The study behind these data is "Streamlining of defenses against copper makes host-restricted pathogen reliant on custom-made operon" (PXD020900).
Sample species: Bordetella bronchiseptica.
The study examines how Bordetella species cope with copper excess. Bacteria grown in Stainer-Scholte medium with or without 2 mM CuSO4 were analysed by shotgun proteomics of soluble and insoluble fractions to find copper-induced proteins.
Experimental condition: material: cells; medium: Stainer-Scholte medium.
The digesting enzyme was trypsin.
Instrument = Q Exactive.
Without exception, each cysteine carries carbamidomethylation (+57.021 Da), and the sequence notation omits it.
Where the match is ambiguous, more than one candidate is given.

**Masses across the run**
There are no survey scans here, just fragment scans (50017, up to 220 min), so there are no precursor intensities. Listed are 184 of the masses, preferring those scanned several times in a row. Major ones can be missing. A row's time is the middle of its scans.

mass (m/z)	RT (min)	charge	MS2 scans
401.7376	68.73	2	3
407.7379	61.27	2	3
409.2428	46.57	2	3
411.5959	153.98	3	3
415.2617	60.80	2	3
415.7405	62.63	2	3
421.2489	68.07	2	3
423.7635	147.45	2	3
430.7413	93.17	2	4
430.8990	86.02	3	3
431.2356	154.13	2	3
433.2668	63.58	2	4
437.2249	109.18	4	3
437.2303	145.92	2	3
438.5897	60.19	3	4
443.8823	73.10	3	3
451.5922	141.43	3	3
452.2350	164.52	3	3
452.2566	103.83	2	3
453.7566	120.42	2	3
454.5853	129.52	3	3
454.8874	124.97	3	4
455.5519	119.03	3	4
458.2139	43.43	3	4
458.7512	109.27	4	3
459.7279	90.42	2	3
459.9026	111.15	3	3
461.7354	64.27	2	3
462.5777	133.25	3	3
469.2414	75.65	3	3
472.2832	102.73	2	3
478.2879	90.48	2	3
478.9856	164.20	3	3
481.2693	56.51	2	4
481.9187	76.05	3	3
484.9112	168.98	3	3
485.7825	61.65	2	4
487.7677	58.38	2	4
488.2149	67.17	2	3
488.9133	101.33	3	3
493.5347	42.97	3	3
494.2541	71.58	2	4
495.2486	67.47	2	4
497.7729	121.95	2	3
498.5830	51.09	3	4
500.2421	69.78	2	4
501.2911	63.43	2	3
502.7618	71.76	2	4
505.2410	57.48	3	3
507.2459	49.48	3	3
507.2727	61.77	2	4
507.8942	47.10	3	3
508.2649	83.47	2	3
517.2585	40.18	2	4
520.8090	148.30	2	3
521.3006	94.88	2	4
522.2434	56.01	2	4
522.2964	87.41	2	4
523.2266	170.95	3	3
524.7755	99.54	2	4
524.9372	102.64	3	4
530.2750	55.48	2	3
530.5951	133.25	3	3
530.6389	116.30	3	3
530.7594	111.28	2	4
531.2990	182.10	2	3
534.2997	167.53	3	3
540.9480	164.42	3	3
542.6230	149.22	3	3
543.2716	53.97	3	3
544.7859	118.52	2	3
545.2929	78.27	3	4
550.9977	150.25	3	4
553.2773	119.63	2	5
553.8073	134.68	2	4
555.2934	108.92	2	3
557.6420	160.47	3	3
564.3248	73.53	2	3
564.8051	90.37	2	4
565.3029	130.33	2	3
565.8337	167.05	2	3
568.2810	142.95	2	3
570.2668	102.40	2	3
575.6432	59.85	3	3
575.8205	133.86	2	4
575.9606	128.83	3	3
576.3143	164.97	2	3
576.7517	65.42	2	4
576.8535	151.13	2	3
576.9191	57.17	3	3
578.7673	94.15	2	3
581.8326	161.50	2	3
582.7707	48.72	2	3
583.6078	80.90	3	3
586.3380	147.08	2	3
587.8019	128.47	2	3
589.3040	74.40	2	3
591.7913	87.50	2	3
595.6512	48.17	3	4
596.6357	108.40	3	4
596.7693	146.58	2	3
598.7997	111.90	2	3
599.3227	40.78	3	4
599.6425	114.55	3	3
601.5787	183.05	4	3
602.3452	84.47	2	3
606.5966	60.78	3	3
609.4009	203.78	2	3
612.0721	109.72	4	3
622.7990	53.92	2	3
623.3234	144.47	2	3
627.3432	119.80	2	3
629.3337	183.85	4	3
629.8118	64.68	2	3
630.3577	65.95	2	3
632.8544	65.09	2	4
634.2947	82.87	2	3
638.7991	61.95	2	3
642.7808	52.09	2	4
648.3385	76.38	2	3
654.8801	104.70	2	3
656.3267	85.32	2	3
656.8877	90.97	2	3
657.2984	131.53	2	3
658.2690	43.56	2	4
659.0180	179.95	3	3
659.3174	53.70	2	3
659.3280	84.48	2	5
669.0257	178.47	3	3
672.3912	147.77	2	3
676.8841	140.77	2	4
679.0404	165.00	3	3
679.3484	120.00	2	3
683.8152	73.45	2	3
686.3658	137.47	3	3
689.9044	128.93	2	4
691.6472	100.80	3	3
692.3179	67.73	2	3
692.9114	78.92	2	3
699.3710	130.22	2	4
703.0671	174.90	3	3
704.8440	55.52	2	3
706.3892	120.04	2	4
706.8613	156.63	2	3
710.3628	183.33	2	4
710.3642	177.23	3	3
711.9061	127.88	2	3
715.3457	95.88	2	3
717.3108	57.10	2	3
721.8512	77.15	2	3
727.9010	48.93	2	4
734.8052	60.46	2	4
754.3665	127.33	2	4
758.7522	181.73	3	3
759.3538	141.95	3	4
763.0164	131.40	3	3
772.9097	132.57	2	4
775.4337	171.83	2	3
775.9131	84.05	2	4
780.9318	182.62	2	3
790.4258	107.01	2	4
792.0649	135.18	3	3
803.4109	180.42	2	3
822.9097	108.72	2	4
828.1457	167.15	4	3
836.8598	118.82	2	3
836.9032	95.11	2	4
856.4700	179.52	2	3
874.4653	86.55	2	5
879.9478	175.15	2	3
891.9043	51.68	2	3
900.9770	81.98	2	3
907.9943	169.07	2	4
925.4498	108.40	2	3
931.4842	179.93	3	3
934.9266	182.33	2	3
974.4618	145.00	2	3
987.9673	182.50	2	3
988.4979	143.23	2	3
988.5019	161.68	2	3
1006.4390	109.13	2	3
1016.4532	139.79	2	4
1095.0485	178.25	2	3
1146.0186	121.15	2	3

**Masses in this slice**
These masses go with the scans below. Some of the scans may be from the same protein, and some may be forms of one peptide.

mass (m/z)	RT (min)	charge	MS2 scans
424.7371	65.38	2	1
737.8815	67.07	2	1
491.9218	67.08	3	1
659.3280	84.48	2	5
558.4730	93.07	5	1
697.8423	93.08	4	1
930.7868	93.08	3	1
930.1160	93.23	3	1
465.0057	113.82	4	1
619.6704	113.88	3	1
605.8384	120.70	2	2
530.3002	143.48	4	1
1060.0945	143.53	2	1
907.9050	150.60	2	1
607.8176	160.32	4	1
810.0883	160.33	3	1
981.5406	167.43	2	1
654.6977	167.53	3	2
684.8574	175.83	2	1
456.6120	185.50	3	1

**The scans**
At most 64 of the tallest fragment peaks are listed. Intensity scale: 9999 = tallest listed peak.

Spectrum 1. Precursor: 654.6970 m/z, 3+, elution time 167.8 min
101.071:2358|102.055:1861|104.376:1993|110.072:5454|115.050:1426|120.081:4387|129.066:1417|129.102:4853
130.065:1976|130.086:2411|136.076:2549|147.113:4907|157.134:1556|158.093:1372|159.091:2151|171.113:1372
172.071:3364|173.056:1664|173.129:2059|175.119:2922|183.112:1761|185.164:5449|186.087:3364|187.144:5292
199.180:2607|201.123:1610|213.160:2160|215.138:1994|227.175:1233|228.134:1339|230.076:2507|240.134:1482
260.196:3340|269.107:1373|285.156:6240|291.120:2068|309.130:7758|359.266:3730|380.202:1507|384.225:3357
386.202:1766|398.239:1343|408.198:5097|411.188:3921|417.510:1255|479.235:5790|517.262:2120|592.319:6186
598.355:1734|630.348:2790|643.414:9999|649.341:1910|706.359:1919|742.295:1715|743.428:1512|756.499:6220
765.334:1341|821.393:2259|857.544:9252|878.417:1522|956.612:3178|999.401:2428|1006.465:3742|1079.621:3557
Top candidate: GNHVALGGDGQVTLGNIVIK (secure)
From: ATP-dependent protease subunit HslV (hslV, Q7WQZ3)
Fragment matches:
147.11,y1+
260.20,y2+
359.27,y3+
643.41,y6+
756.50,y7+
857.54,y8+
956.61,y9+
172.07,b2+
309.13,b3+
408.20,b4+
479.24,b5+
592.32,b6+
649.34,b7+
706.36,b8+
821.39,b9+
878.42,b10+
1006.47,b11+
129.10,y1-H2O+
130.09,y1-NH3+
291.12,b3-H2O+
380.20,a4+
115.05,internal GG
158.09,internal GQ-CO
171.11,internal VA
173.06,internal GD
173.13,internal VT-CO
183.11,internal VT-H2O
185.16,internal IV-CO
186.09,internal GQ
187.14,internal TL-CO
201.12,internal VT
213.16,internal IV
215.14,internal TL
228.13,internal QV
230.08,internal GGD
285.16,internal GQV
384.23,internal GNIV
386.20,internal GQVT
398.24,internal LGNI
101.07,immonium Q
110.07,immonium H

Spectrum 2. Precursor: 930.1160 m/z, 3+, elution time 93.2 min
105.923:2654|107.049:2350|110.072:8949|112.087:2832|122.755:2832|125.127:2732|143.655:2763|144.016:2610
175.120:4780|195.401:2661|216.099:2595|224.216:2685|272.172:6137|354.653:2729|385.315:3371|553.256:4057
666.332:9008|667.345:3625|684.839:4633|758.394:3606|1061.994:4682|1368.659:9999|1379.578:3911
Top candidate: WATHGIPATYNAHPHFSAQGKDEPR (uncertain)
From: Glutamine--fructose-6-phosphate aminotransferase [isomerizing] (glmS, Q7WE36), if the peptide is right
Fragment matches:
175.12,y1+
272.17,y2+
1368.66,y12+
684.84,y12++
1061.99,y19++
553.26,b5+
666.33,b6+
110.07,immonium H
112.09,immonium R-NH3

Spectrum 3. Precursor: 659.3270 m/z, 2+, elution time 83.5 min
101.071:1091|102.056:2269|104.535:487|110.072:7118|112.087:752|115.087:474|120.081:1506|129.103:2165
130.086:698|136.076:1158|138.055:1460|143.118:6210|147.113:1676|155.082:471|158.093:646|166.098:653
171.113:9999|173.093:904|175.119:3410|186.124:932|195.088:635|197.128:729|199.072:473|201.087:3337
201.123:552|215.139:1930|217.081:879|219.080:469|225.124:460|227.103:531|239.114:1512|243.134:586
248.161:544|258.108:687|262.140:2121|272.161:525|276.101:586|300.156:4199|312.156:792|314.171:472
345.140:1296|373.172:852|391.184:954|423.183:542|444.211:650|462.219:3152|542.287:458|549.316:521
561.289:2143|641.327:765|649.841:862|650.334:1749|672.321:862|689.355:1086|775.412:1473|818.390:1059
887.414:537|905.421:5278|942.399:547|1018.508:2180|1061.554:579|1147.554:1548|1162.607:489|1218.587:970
Top candidate: VAELSEQVAEDK (secure)
From: Glutamine--fructose-6-phosphate aminotransferase [isomerizing] (glmS, Q7WE36)
Fragment matches:
147.11,y1+
262.14,y2+
391.18,y3+
462.22,y4+
561.29,y5+
818.39,y7+
905.42,y8+
1018.51,y9+
1147.55,y10+
1218.59,y11+
171.11,b2+
300.16,b3+
129.10,y1-H2O+
130.09,y1-NH3+
373.17,y3-H2O+
444.21,y4-H2O+
672.32,y6-NH3+
887.41,y8-H2O+
143.12,a2+
272.16,a3+
173.09,internal AE-CO
199.07,internal SE-H2O
201.09,internal AE
201.12,internal LS
215.14,internal EL-CO
217.08,internal SE
225.12,internal EL-H2O
243.13,internal EL
258.11,internal EQ
314.17,internal AEL
345.14,internal SEQ
101.07,immonium Q
102.06,immonium E

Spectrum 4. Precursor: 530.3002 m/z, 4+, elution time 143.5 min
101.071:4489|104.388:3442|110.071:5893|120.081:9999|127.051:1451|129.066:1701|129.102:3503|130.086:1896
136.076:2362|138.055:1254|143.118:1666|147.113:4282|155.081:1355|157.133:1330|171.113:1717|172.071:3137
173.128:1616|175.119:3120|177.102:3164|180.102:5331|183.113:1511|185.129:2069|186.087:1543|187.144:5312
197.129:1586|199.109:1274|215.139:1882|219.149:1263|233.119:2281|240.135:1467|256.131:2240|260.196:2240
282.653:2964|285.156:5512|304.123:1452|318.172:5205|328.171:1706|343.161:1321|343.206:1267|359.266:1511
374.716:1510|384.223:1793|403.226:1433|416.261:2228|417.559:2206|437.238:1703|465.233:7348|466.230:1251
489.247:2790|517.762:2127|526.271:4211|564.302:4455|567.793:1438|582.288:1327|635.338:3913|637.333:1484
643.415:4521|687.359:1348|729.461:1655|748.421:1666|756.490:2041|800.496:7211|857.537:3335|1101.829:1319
Against scan 1, this peptide measures about 156.10 Da heavier. The peaks in common include that scan's y1+, y2+, y3+, y6+, y7+ and y8+. Shifted by that mass: scan 1's b2+ to 328.17 (b3+ here), b3+ to 465.23 (b4+ here), b4+ to 564.30 (b5+ here), b5+ to 635.34 (b6+ here), b6+ to 748.42 (b7+ here).
Top candidate: RGNHVALGGDGQVTLGNIVIK (secure)
From: ATP-dependent protease subunit HslV (hslV, Q7WQZ3)
Fragment matches:
147.11,y1+
260.20,y2+
359.27,y3+
643.42,y6+
756.49,y7+
857.54,y8+
328.17,b3+
465.23,b4+
233.12,b4++
564.30,b5+
282.65,b5++
635.34,b6+
318.17,b6++
748.42,b7+
374.72,b7++
403.23,b8++
489.25,b10++
517.76,b11++
129.10,y1-H2O+
130.09,y1-NH3+
437.24,a4+
285.16,internal GQV
343.16,internal LGGD
384.22,internal GNIV
101.07,immonium Q
110.07,immonium H

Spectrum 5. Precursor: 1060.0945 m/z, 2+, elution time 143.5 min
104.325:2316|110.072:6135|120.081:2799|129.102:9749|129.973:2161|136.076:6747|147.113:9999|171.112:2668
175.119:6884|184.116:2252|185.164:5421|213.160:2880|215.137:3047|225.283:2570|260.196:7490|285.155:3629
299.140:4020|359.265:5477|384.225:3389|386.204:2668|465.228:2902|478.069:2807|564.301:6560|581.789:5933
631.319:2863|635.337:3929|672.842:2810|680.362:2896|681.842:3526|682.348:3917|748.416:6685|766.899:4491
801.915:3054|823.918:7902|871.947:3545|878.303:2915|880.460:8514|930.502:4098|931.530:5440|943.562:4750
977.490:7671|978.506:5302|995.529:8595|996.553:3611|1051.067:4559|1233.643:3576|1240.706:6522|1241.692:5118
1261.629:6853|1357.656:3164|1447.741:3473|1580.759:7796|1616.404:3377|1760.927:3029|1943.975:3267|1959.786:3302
Top candidate: RGNHVALGGDGQVTLGNIVIK picked at isotope +1 (secure)
From: ATP-dependent protease subunit HslV (hslV, Q7WQZ3)
Fragment matches:
147.11,y1+
260.20,y2+
359.27,y3+
465.23,b4+
564.30,b5+
635.34,b6+
748.42,b7+
977.49,b10+
581.79,b12++
1261.63,b13+
631.32,b13++
681.84,b14++
766.90,b16++
823.92,b17++
880.46,b18++
129.10,y1-H2O+
672.84,b14-H2O++
871.95,b18-NH3++
1233.64,a13+
1051.07,parent-NH3++
171.11,internal VA
185.16,internal IV-CO
213.16,internal IV
215.14,internal TL
285.16,internal GQV
384.23,internal GNIV
386.20,internal GQVT
110.07,immonium H
682.35,b14++ isotope

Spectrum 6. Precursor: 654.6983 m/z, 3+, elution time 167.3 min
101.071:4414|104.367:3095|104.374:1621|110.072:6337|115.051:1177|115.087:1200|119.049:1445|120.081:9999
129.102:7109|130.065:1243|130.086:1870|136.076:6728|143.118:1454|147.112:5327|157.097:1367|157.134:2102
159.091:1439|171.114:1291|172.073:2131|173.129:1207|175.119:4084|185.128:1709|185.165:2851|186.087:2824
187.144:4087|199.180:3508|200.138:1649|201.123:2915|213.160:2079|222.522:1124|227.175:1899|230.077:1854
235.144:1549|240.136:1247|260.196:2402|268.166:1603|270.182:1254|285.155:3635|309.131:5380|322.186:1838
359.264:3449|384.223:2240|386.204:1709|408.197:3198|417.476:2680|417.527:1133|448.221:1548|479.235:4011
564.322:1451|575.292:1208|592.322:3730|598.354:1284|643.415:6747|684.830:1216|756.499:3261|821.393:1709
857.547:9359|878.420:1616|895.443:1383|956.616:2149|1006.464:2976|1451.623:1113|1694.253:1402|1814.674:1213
The same precursor as scan 1. The peaks in common include that scan's b11+, y1+, y2+, y3+, y6+, y7+, y8+ and y9+.
Top candidate: GNHVALGGDGQVTLGNIVIK (secure)
From: ATP-dependent protease subunit HslV (hslV, Q7WQZ3)
Fragment matches:
147.11,y1+
260.20,y2+
359.26,y3+
643.42,y6+
756.50,y7+
857.55,y8+
956.62,y9+
172.07,b2+
309.13,b3+
408.20,b4+
479.24,b5+
592.32,b6+
821.39,b9+
878.42,b10+
1006.46,b11+
129.10,y1-H2O+
130.09,y1-NH3+
575.29,b6-NH3+
564.32,a6+
230.08,internal GGD
285.16,internal GQV
384.22,internal GNIV
386.20,internal GQVT
101.07,immonium Q
110.07,immonium H

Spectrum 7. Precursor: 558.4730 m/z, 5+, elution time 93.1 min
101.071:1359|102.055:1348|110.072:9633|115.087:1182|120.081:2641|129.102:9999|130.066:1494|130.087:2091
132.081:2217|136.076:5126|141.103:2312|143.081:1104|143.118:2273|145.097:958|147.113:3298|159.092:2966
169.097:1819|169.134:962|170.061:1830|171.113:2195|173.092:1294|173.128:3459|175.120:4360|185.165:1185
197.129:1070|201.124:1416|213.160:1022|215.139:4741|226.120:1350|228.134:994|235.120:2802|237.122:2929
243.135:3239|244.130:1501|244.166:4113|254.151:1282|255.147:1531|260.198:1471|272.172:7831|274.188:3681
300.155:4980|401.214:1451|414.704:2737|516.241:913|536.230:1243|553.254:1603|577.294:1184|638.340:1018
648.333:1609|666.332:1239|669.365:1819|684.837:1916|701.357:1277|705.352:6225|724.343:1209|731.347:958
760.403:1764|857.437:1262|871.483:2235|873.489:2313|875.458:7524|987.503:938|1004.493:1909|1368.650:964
Top candidate: WATHGIPATYNAHPHFSAQGKDEPR (probable)
From: Glutamine--fructose-6-phosphate aminotransferase [isomerizing] (glmS, Q7WE36)
Fragment matches:
175.12,y1+
272.17,y2+
401.21,y3+
516.24,y4+
701.36,y6+
1368.65,y12+
684.84,y12++
553.25,b5+
666.33,b6+
255.15,y2-NH3+
648.33,b6-H2O+
638.34,a6+
101.07,immonium Q
102.06,immonium E
110.07,immonium H
120.08,immonium F
136.08,immonium Y
159.09,immonium W
Probable second peptide in the scan: IEGLGASTDVR/2 at m/z 559.30, with b2+ 243.14, y2+ 274.19, b3+ 300.16, y5+ 577.29, y7+ 705.35, y9+ 875.46

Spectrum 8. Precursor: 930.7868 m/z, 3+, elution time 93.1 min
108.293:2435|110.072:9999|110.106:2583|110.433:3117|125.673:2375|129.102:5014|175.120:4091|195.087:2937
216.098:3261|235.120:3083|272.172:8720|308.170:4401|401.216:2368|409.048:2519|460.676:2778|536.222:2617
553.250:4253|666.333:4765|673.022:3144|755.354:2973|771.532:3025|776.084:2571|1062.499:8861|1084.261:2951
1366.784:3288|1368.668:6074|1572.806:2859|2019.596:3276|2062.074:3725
Top candidate: WATHGIPATYN(deam)AHPHFSAQGKDEPR picked at isotope +1 (uncertain) or WATHGIPATYNAHPHFSAQGKDEPR picked at isotope +2 (uncertain)
The extra dalton could be deamidation or an isotope peak.
From: Glutamine--fructose-6-phosphate aminotransferase [isomerizing] (glmS, Q7WE36)
Fragment matches, assuming the first:
175.12,y1+
272.17,y2+
401.22,y3+
1368.67,y12+
1062.50,y19++
553.25,b5+
666.33,b6+
195.09,internal HG
235.12,internal HP
308.17,internal HGI
110.07,immonium H

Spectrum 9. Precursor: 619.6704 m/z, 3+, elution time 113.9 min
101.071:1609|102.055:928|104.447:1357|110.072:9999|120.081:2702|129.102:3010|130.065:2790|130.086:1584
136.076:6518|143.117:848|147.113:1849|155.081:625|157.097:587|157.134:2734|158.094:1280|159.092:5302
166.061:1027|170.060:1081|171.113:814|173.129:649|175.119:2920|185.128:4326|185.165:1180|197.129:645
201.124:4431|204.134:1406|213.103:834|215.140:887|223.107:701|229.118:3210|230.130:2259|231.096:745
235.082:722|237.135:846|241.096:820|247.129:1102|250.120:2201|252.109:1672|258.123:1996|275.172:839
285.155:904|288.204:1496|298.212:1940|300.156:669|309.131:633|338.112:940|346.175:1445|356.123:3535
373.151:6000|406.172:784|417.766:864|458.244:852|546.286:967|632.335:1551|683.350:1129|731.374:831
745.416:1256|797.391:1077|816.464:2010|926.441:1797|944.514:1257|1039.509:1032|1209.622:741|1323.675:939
Top candidate: IALVHNGIIENHEELR (secure)
From: Glutamine--fructose-6-phosphate aminotransferase [isomerizing] (glmS, Q7WE36)
Fragment matches:
175.12,y1+
288.20,y2+
546.29,y4+
683.35,y5+
797.39,y6+
926.44,y7+
1039.51,y8+
1209.62,y10+
1323.68,y11+
185.13,b2+
298.21,b3+
158.09,y1-NH3+
157.13,a2+
285.16,internal NGI
309.13,internal HNG
102.06,immonium E
110.07,immonium H

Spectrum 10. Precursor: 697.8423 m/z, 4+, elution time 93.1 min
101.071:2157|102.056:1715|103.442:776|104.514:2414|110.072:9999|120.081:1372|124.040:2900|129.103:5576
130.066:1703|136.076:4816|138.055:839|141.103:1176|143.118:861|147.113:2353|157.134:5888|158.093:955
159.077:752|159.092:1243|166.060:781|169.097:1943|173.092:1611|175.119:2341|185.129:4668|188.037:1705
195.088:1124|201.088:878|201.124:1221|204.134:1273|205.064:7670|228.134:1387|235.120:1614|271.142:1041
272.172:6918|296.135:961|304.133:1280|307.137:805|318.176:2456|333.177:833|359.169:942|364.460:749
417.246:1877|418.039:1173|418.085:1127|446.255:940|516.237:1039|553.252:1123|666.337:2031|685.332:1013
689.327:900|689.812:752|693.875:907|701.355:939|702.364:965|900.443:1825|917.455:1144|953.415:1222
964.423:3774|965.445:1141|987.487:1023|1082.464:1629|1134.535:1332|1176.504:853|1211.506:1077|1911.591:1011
Same neutral mass as scan 7, at another charge and at about the same time. The peaks in common include scan 7's b5+, b6+, y1+, y2+, y4+ and y6+.
Top candidate: WATHGIPATYNAHPHFSAQGKDEPR (probable)
From: Glutamine--fructose-6-phosphate aminotransferase [isomerizing] (glmS, Q7WE36)
Fragment matches:
175.12,y1+
272.17,y2+
516.24,y4+
701.36,y6+
900.44,y8+
987.49,y9+
1134.54,y10+
359.17,b3+
553.25,b5+
666.34,b6+
158.09,y1-NH3+
917.46,b9-H2O+
296.14,internal THG
101.07,immonium Q
102.06,immonium E
110.07,immonium H
120.08,immonium F
136.08,immonium Y
159.09,immonium W

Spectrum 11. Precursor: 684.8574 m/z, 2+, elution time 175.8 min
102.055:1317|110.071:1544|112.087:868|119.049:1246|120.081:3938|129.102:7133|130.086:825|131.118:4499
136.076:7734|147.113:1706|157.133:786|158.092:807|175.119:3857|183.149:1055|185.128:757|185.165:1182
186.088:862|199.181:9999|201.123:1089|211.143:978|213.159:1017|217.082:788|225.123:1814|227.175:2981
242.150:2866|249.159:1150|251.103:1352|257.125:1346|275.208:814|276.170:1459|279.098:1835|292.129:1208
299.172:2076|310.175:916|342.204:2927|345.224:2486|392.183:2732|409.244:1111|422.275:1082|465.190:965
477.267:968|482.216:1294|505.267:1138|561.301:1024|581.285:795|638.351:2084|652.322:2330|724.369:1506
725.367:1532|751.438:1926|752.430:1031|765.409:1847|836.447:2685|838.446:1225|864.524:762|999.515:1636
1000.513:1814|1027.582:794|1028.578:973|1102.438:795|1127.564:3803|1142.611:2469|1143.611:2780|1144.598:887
Top candidate: LQGAYAIAVFCR (secure)
From: Glutamine--fructose-6-phosphate aminotransferase [isomerizing] (glmS, Q7WE36)
Fragment matches:
175.12,y1+
482.22,y3+
581.29,y4+
652.32,y5+
765.41,y6+
836.45,y7+
999.52,y8+
1127.56,y10+
242.15,b2+
299.17,b3+
158.09,y1-NH3+
465.19,y3-NH3+
225.12,b2-NH3+
257.13,internal QGA
292.13,internal GAY
112.09,immonium R-NH3
120.08,immonium F
136.08,immonium Y
1000.51,y8+ isotope
Probable second peptide in the scan: IIDYIISEFKK/2 at m/z 684.89, with y1+ 147.11, b2+ 227.18, y2+ 275.21, b3+ 342.20, y3+ 422.28, b4+ 505.27, y5+ 638.35, y6+ 751.44, y7+ 864.52, y8+ 1027.58, y9+ 1142.61

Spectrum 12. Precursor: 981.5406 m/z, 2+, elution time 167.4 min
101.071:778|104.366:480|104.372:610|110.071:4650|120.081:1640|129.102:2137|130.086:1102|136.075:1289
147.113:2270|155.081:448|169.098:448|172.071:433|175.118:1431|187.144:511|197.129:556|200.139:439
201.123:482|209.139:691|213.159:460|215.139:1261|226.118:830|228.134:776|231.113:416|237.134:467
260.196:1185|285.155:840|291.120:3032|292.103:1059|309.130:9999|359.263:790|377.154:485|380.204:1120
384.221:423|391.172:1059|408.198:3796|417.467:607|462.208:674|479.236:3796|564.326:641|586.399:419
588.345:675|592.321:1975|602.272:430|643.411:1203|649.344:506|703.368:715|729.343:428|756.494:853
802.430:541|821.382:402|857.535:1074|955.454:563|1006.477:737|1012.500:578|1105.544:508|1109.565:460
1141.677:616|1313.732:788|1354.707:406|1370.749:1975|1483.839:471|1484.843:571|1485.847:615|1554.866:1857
The same neutral mass as scan 1, in a different charge state and at about the same time. Recurring here: that scan's b9+, b11+, y1+, y2+, y3+, y6+, y7+ and y8+.
Top candidate: GNHVALGGDGQVTLGNIVIK (secure)
From: ATP-dependent protease subunit HslV (hslV, Q7WQZ3)
Fragment matches:
147.11,y1+
260.20,y2+
359.26,y3+
586.40,y5+
643.41,y6+
756.49,y7+
857.54,y8+
1141.68,y11+
1313.73,y13+
1370.75,y14+
1483.84,y15+
1554.87,y16+
172.07,b2+
309.13,b3+
408.20,b4+
479.24,b5+
592.32,b6+
649.34,b7+
821.38,b9+
1006.48,b11+
1105.54,b12+
129.10,y1-H2O+
130.09,y1-NH3+
291.12,b3-H2O+
292.10,b3-NH3+
391.17,b4-NH3+
462.21,b5-NH3+
380.20,a4+
564.33,a6+
187.14,internal TL-CO
197.13,internal TL-H2O
200.14,internal QV-CO
201.12,internal VT
209.14,internal HV-CO
213.16,internal IV
215.14,internal TL
228.13,internal QV
237.13,internal HV
285.16,internal GQV
384.22,internal GNIV
101.07,immonium Q
110.07,immonium H
1484.84,y15+ isotope
1485.85,y15+ 2nd isotope

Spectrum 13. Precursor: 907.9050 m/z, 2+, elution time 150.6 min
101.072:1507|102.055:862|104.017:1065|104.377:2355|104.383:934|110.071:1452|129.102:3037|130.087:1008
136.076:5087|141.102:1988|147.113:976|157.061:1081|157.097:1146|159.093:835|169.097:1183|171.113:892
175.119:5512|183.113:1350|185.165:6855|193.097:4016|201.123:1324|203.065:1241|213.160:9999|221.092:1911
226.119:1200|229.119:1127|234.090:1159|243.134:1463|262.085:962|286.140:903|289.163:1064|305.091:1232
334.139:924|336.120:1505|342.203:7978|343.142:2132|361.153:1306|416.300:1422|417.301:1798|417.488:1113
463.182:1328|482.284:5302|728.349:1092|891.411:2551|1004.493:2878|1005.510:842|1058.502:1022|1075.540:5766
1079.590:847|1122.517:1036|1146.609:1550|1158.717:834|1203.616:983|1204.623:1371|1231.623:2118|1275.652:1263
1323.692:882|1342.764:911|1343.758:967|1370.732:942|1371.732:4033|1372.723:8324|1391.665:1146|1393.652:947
Top candidate: GYDSCGVALYMDGHLR picked at isotope +1 (secure)
From: Glutamine--fructose-6-phosphate aminotransferase [isomerizing] (glmS, Q7WE36)
Fragment matches:
175.12,y1+
482.28,y4+
728.35,y6+
891.41,y7+
1004.49,y8+
1075.54,y9+
1231.62,y11+
1391.67,y12+
221.09,b2+
336.12,b3+
1058.50,y9-NH3+
193.10,a2+
305.09,internal SCG
110.07,immonium H
136.08,immonium Y

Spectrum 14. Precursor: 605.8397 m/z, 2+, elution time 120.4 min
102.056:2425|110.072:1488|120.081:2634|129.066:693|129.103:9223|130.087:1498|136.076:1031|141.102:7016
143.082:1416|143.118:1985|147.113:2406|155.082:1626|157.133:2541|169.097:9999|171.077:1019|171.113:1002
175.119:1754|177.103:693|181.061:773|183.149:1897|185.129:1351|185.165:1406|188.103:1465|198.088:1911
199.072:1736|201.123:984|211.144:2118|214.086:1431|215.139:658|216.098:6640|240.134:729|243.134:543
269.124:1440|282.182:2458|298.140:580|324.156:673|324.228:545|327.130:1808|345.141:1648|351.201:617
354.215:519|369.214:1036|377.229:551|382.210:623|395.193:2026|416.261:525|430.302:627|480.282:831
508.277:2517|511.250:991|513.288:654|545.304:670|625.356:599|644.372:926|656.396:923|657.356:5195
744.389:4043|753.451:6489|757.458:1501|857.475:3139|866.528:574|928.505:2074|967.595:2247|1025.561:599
Top candidate: NTELPPEAIVK (secure)
From: ATP-dependent protease subunit HslV (hslV, Q7WQZ3)
Fragment matches:
147.11,y1+
430.30,y4+
656.40,y6+
753.45,y7+
377.23,y7++
866.53,y8+
216.10,b2+
345.14,b3+
129.10,y1-H2O+
130.09,y1-NH3+
198.09,b2-H2O+
199.07,b2-NH3+
327.13,b3-H2O+
188.10,a2+
298.14,internal PEA
324.16,internal PPE
395.19,internal PPEA
508.28,internal PPEAI
102.06,immonium E
Probable second peptide in the scan: LKPILVEAVAR/2 at m/z 604.89, with y1+ 175.12, y4+ 416.26, y5+ 545.30, y6+ 644.37, y7+ 757.46, y9+ 967.60

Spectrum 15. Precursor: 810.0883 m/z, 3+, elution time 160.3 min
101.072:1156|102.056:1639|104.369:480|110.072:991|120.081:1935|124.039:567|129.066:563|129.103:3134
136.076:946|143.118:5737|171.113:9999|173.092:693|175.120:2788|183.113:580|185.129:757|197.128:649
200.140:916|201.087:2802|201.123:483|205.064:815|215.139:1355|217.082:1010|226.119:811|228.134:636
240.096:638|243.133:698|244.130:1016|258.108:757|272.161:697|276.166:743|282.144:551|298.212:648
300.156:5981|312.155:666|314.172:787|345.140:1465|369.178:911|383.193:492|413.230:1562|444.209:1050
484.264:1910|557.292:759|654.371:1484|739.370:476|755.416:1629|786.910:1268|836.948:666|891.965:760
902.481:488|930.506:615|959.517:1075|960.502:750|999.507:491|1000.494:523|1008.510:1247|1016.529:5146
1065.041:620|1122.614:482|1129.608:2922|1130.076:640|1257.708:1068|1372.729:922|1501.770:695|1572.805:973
Compared with scan 3, this peptide measures about 1110.60 Da heavier. Shared peaks include scan 3's b2+ and b3+. Moved by the same mass: scan 3's y1+ to 1257.71 (y12+ here), y2+ to 1372.73 (y13+ here), y3+ to 1501.77 (y14+ here), y4+ to 1572.81 (y15+ here).
Top candidate: VAELSEQVAEDKLGGFTGIAHTR (secure)
From: Glutamine--fructose-6-phosphate aminotransferase [isomerizing] (glmS, Q7WE36)
Fragment matches:
175.12,y1+
276.17,y2+
413.23,y3+
484.26,y4+
654.37,y6+
755.42,y7+
902.48,y8+
959.52,y9+
1016.53,y10+
1129.61,y11+
1257.71,y12+
1372.73,y13+
1501.77,y14+
1572.81,y15+
786.91,y15++
1065.04,y20++
171.11,b2+
300.16,b3+
1008.51,b20++
999.51,y10-NH3+
891.97,y17-NH3++
282.14,b3-H2O+
739.37,b7-H2O+
143.12,a2+
272.16,a3+
173.09,internal AE-CO
183.11,internal LS-H2O
185.13,internal IA
200.14,internal QV-CO
201.09,internal AE
201.12,internal LS
215.14,internal EL-CO
217.08,internal SE
228.13,internal QV
240.10,internal EQ-H2O
243.13,internal EL
244.13,internal DK
258.11,internal EQ
314.17,internal AEL
345.14,internal SEQ
444.21,internal SEQV
101.07,immonium Q
102.06,immonium E
110.07,immonium H
120.08,immonium F

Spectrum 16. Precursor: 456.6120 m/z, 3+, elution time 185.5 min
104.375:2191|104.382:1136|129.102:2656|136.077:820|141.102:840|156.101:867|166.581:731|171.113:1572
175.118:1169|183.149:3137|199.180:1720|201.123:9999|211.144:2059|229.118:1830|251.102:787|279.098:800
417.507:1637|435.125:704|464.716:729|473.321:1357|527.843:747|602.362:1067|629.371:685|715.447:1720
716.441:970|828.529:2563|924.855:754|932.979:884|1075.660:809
Top candidate: DITPILIEGLKR (secure)
From: Glutamine--fructose-6-phosphate aminotransferase [isomerizing] (glmS, Q7WE36)
Fragment matches:
175.12,y1+
473.32,y4+
602.36,y5+
715.45,y6+
828.53,y7+
229.12,b2+
201.12,a2+
171.11,internal GL
183.15,internal PI-CO
211.14,internal PI

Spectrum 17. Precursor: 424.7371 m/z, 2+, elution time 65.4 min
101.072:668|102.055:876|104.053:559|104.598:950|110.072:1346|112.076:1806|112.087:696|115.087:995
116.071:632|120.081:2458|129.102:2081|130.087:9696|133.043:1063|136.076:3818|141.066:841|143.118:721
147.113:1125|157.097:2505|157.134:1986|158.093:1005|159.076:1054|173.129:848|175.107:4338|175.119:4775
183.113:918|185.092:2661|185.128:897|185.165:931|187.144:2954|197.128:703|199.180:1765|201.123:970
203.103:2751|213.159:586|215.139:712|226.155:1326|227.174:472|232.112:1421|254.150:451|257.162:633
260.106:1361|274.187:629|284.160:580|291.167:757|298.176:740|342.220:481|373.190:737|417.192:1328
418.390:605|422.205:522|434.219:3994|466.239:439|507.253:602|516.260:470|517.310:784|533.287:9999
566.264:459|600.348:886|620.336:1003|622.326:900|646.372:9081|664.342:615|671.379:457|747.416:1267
Top candidate: TTIVCVR (secure)
From: ATP-dependent protease subunit HslV (hslV, Q7WQZ3)
Fragment matches:
175.12,y1+
274.19,y2+
434.22,y3+
533.29,y4+
646.37,y5+
747.42,y6+
203.10,b2+
158.09,y1-NH3+
257.16,y2-NH3+
417.19,y3-NH3+
516.26,y4-NH3+
185.09,b2-H2O+
298.18,b3-H2O+
175.11,a2+
185.17,internal IV-CO
187.14,internal TI-CO
197.13,internal TI-H2O
213.16,internal IV
215.14,internal TI
232.11,internal VC-CO
260.11,internal VC
373.19,internal IVC
112.09,immonium R-NH3
133.04,immonium C(cam)

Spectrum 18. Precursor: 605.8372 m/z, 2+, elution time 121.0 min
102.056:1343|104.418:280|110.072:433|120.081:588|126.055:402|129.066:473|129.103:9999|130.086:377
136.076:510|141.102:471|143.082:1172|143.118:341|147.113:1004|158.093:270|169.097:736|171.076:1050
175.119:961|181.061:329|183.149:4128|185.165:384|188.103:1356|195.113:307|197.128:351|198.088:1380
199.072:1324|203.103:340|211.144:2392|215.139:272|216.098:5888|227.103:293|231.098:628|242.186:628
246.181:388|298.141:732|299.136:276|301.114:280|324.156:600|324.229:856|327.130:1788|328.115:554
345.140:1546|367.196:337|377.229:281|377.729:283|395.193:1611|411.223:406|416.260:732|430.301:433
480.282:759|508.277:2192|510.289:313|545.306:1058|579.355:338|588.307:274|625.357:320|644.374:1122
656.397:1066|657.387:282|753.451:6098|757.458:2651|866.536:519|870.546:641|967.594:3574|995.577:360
Same precursor as scan 14. Shared peaks include scan 14's b2+, b3+, y1+, y4+, y6+, y7+, y7++ and y8+.
Top candidate: NTELPPEAIVK (secure)
From: ATP-dependent protease subunit HslV (hslV, Q7WQZ3)
Fragment matches:
147.11,y1+
246.18,y2+
430.30,y4+
656.40,y6+
753.45,y7+
377.23,y7++
866.54,y8+
995.58,y9+
216.10,b2+
345.14,b3+
129.10,y1-H2O+
130.09,y1-NH3+
198.09,b2-H2O+
199.07,b2-NH3+
327.13,b3-H2O+
328.12,b3-NH3+
188.10,a2+
298.14,internal PEA
324.16,internal PPE
395.19,internal PPEA
411.22,internal PEAI
508.28,internal PPEAI
510.29,internal PEAIV
102.06,immonium E
Probable second peptide in the scan: LKPILVEAVAR/2 at m/z 604.89, with y1+ 175.12, b2+ 242.19, y4+ 416.26, y5+ 545.31, y6+ 644.37, y7+ 757.46, y8+ 870.55, y9+ 967.59

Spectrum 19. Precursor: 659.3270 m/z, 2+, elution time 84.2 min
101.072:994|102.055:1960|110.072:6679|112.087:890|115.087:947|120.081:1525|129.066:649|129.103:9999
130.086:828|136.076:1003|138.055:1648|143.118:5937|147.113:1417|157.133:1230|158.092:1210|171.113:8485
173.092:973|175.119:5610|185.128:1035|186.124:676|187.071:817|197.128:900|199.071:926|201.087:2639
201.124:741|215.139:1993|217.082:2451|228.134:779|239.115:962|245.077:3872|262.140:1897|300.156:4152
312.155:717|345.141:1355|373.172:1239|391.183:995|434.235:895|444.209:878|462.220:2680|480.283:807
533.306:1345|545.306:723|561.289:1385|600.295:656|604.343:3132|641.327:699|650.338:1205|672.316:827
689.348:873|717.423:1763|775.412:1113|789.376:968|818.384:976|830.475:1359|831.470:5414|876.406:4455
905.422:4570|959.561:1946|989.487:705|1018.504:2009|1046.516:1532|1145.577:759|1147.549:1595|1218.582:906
The same precursor as scan 3. The peaks in common include that scan's y3+, y4+, y5+, y7+, y8+, y9+, y10+ and y11+.
Top candidate: VAELSEQVAEDK (secure)
From: Glutamine--fructose-6-phosphate aminotransferase [isomerizing] (glmS, Q7WE36)
Fragment matches:
147.11,y1+
262.14,y2+
391.18,y3+
462.22,y4+
561.29,y5+
689.35,y6+
818.38,y7+
905.42,y8+
1018.50,y9+
1147.55,y10+
1218.58,y11+
171.11,b2+
300.16,b3+
129.10,y1-H2O+
130.09,y1-NH3+
373.17,y3-H2O+
444.21,y4-H2O+
672.32,y6-NH3+
143.12,a2+
345.14,internal SEQ
101.07,immonium Q
102.06,immonium E

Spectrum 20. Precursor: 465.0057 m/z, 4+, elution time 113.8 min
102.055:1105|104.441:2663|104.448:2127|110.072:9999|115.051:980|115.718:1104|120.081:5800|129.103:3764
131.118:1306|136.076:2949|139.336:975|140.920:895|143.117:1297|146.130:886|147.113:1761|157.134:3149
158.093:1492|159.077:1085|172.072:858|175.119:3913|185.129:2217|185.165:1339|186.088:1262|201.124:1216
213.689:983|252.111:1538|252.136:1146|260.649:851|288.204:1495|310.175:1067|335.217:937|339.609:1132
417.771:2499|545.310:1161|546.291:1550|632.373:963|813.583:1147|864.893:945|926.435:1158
Same neutral mass as scan 9, at another charge and at about the same time. Recurring here: that scan's b2+, y1+, y2+, y4+ and y7+.
Top candidate: IALVHNGIIENHEELR (probable)
From: Glutamine--fructose-6-phosphate aminotransferase [isomerizing] (glmS, Q7WE36)
Fragment matches:
175.12,y1+
288.20,y2+
546.29,y4+
926.44,y7+
185.13,b2+
158.09,y1-NH3+
157.13,a2+
102.06,immonium E
110.07,immonium H

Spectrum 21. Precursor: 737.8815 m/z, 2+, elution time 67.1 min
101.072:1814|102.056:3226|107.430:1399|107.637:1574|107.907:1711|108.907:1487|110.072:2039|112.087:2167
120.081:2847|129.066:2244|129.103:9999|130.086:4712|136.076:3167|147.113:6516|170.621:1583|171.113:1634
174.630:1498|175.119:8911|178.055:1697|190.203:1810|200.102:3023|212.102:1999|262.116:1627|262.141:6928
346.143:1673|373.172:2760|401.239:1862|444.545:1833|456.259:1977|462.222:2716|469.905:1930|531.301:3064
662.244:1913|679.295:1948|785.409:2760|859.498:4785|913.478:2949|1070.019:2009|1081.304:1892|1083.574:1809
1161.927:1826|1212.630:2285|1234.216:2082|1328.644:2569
Top candidate: RVAELSEQVAEDK picked at isotope +1 (secure)
From: Glutamine--fructose-6-phosphate aminotransferase [isomerizing] (glmS, Q7WE36)
Fragment matches:
147.11,y1+
262.14,y2+
462.22,y4+
456.26,b4+
913.48,b8+
1083.57,b10+
1212.63,b11+
129.10,y1-H2O+
130.09,y1-NH3+
373.17,y3-H2O+
101.07,immonium Q
102.06,immonium E
112.09,immonium R-NH3

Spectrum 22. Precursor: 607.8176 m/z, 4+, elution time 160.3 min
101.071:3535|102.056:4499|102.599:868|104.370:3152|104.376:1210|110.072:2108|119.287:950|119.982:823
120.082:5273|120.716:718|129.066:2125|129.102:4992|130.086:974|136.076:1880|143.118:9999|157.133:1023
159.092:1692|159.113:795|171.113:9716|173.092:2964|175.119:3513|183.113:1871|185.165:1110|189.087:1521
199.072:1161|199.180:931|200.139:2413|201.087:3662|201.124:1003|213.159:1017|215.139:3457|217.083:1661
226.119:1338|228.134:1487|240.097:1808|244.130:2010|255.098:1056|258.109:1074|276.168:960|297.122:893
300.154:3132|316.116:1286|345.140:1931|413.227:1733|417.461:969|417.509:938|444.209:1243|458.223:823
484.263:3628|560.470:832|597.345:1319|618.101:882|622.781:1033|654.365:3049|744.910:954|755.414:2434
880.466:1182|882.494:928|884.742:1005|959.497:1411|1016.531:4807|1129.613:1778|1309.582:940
The same neutral mass as scan 15, at another charge and at about the same time. The peaks in common include that scan's y2+, y3+, y4+, y6+, y7+, y9+, y10+ and y11+.
Top candidate: VAELSEQVAEDKLGGFTGIAHTR (secure)
From: Glutamine--fructose-6-phosphate aminotransferase [isomerizing] (glmS, Q7WE36)
Fragment matches:
175.12,y1+
276.17,y2+
413.23,y3+
484.26,y4+
597.35,y5+
654.37,y6+
755.41,y7+
959.50,y9+
1016.53,y10+
1129.61,y11+
171.11,b2+
300.15,b3+
143.12,a2+
173.09,internal AE-CO
183.11,internal LS-H2O
189.09,internal SE-CO
199.07,internal SE-H2O
200.14,internal QV-CO
201.09,internal AE
201.12,internal LS
217.08,internal SE
228.13,internal QV
240.10,internal EQ-H2O
244.13,internal DK
258.11,internal EQ
316.12,internal AED
345.14,internal SEQ
444.21,internal SEQV
458.22,internal LSEQ
101.07,immonium Q
102.06,immonium E
110.07,immonium H
120.08,immonium F

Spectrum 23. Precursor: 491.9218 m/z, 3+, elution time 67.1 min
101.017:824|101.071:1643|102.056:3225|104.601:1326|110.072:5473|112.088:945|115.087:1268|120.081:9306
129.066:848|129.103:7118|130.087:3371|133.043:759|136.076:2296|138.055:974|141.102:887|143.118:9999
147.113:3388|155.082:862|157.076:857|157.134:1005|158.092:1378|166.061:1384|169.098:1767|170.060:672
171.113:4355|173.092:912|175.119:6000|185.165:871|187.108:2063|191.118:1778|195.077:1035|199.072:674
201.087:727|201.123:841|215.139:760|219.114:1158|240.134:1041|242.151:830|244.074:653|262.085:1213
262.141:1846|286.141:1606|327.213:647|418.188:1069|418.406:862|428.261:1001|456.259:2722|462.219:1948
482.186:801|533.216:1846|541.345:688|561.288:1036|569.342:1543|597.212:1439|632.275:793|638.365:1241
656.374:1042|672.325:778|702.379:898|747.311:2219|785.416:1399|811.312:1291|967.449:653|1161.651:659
Relative to scan 3, the neutral mass is about 156.10 Da heavier. Shared peaks include that scan's y1+, y2+, y4+ and y5+. Moved by the same mass: that scan's b2+ to 327.21 (b3+ here), b3+ to 456.26 (b4+ here).
Top candidate: RVAELSEQVAEDK (secure)
From: Glutamine--fructose-6-phosphate aminotransferase [isomerizing] (glmS, Q7WE36)
Fragment matches:
147.11,y1+
262.14,y2+
462.22,y4+
561.29,y5+
327.21,b3+
456.26,b4+
569.34,b5+
656.37,b6+
785.42,b7+
129.10,y1-H2O+
130.09,y1-NH3+
672.33,y6-NH3+
120.08,b2-NH3++
638.37,b6-H2O+
428.26,a4+
541.35,a5+
101.07,immonium Q
102.06,immonium E
112.09,immonium R-NH3
Probable second peptide in the scan: GLDVDM(ox)CR/2 at m/z 491.21, with b2+ 171.11, y1+ 175.12, b3+ 286.14, y3+ 482.19, y4+ 597.21, y6+ 811.31

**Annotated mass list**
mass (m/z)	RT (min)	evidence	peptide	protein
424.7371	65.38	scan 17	TTIVCVR	hslV
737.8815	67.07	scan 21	RVAELSEQVAEDK picked at isotope +1	glmS
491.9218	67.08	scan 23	RVAELSEQVAEDK	glmS
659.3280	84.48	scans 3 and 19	VAELSEQVAEDK	glmS
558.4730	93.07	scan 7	WATHGIPATYNAHPHFSAQGKDEPR	glmS
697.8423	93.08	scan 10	WATHGIPATYNAHPHFSAQGKDEPR	glmS
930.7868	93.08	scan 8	WATHGIPATYN(deam)AHPHFSAQGKDEPR picked at isotope +1 (uncertain)	glmS
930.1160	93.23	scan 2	WATHGIPATYNAHPHFSAQGKDEPR (uncertain)	glmS, if the peptide is right
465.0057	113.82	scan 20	IALVHNGIIENHEELR	glmS
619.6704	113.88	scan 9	IALVHNGIIENHEELR	glmS
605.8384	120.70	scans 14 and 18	NTELPPEAIVK	hslV
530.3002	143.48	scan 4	RGNHVALGGDGQVTLGNIVIK	hslV
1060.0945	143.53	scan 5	RGNHVALGGDGQVTLGNIVIK picked at isotope +1	hslV
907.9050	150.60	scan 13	GYDSCGVALYMDGHLR picked at isotope +1	glmS
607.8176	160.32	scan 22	VAELSEQVAEDKLGGFTGIAHTR	glmS
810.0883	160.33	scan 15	VAELSEQVAEDKLGGFTGIAHTR	glmS
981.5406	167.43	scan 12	GNHVALGGDGQVTLGNIVIK	hslV
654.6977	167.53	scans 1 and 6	GNHVALGGDGQVTLGNIVIK	hslV
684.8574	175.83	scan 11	LQGAYAIAVFCR	glmS
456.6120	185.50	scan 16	DITPILIEGLKR	glmS

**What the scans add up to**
- Scans 1, 4, 5, 6, 12, 14, 17 and 18: 4 peptides of ATP-dependent protease subunit HslV (hslV, Q7WQZ3). These scans cover residues 7-34 and 145-155 of its 179 residues.
- Scans 3, 7, 8, 9, 10, 11, 13, 15, 16, 19, 20, 21, 22 and 23: 8 peptides of Glutamine--fructose-6-phosphate aminotransferase [isomerizing] (glmS, Q7WE36). These scans cover residues 12-23, 28-43, 50-114 and 156-167 of its 610 residues. Scan 2 may belong here too.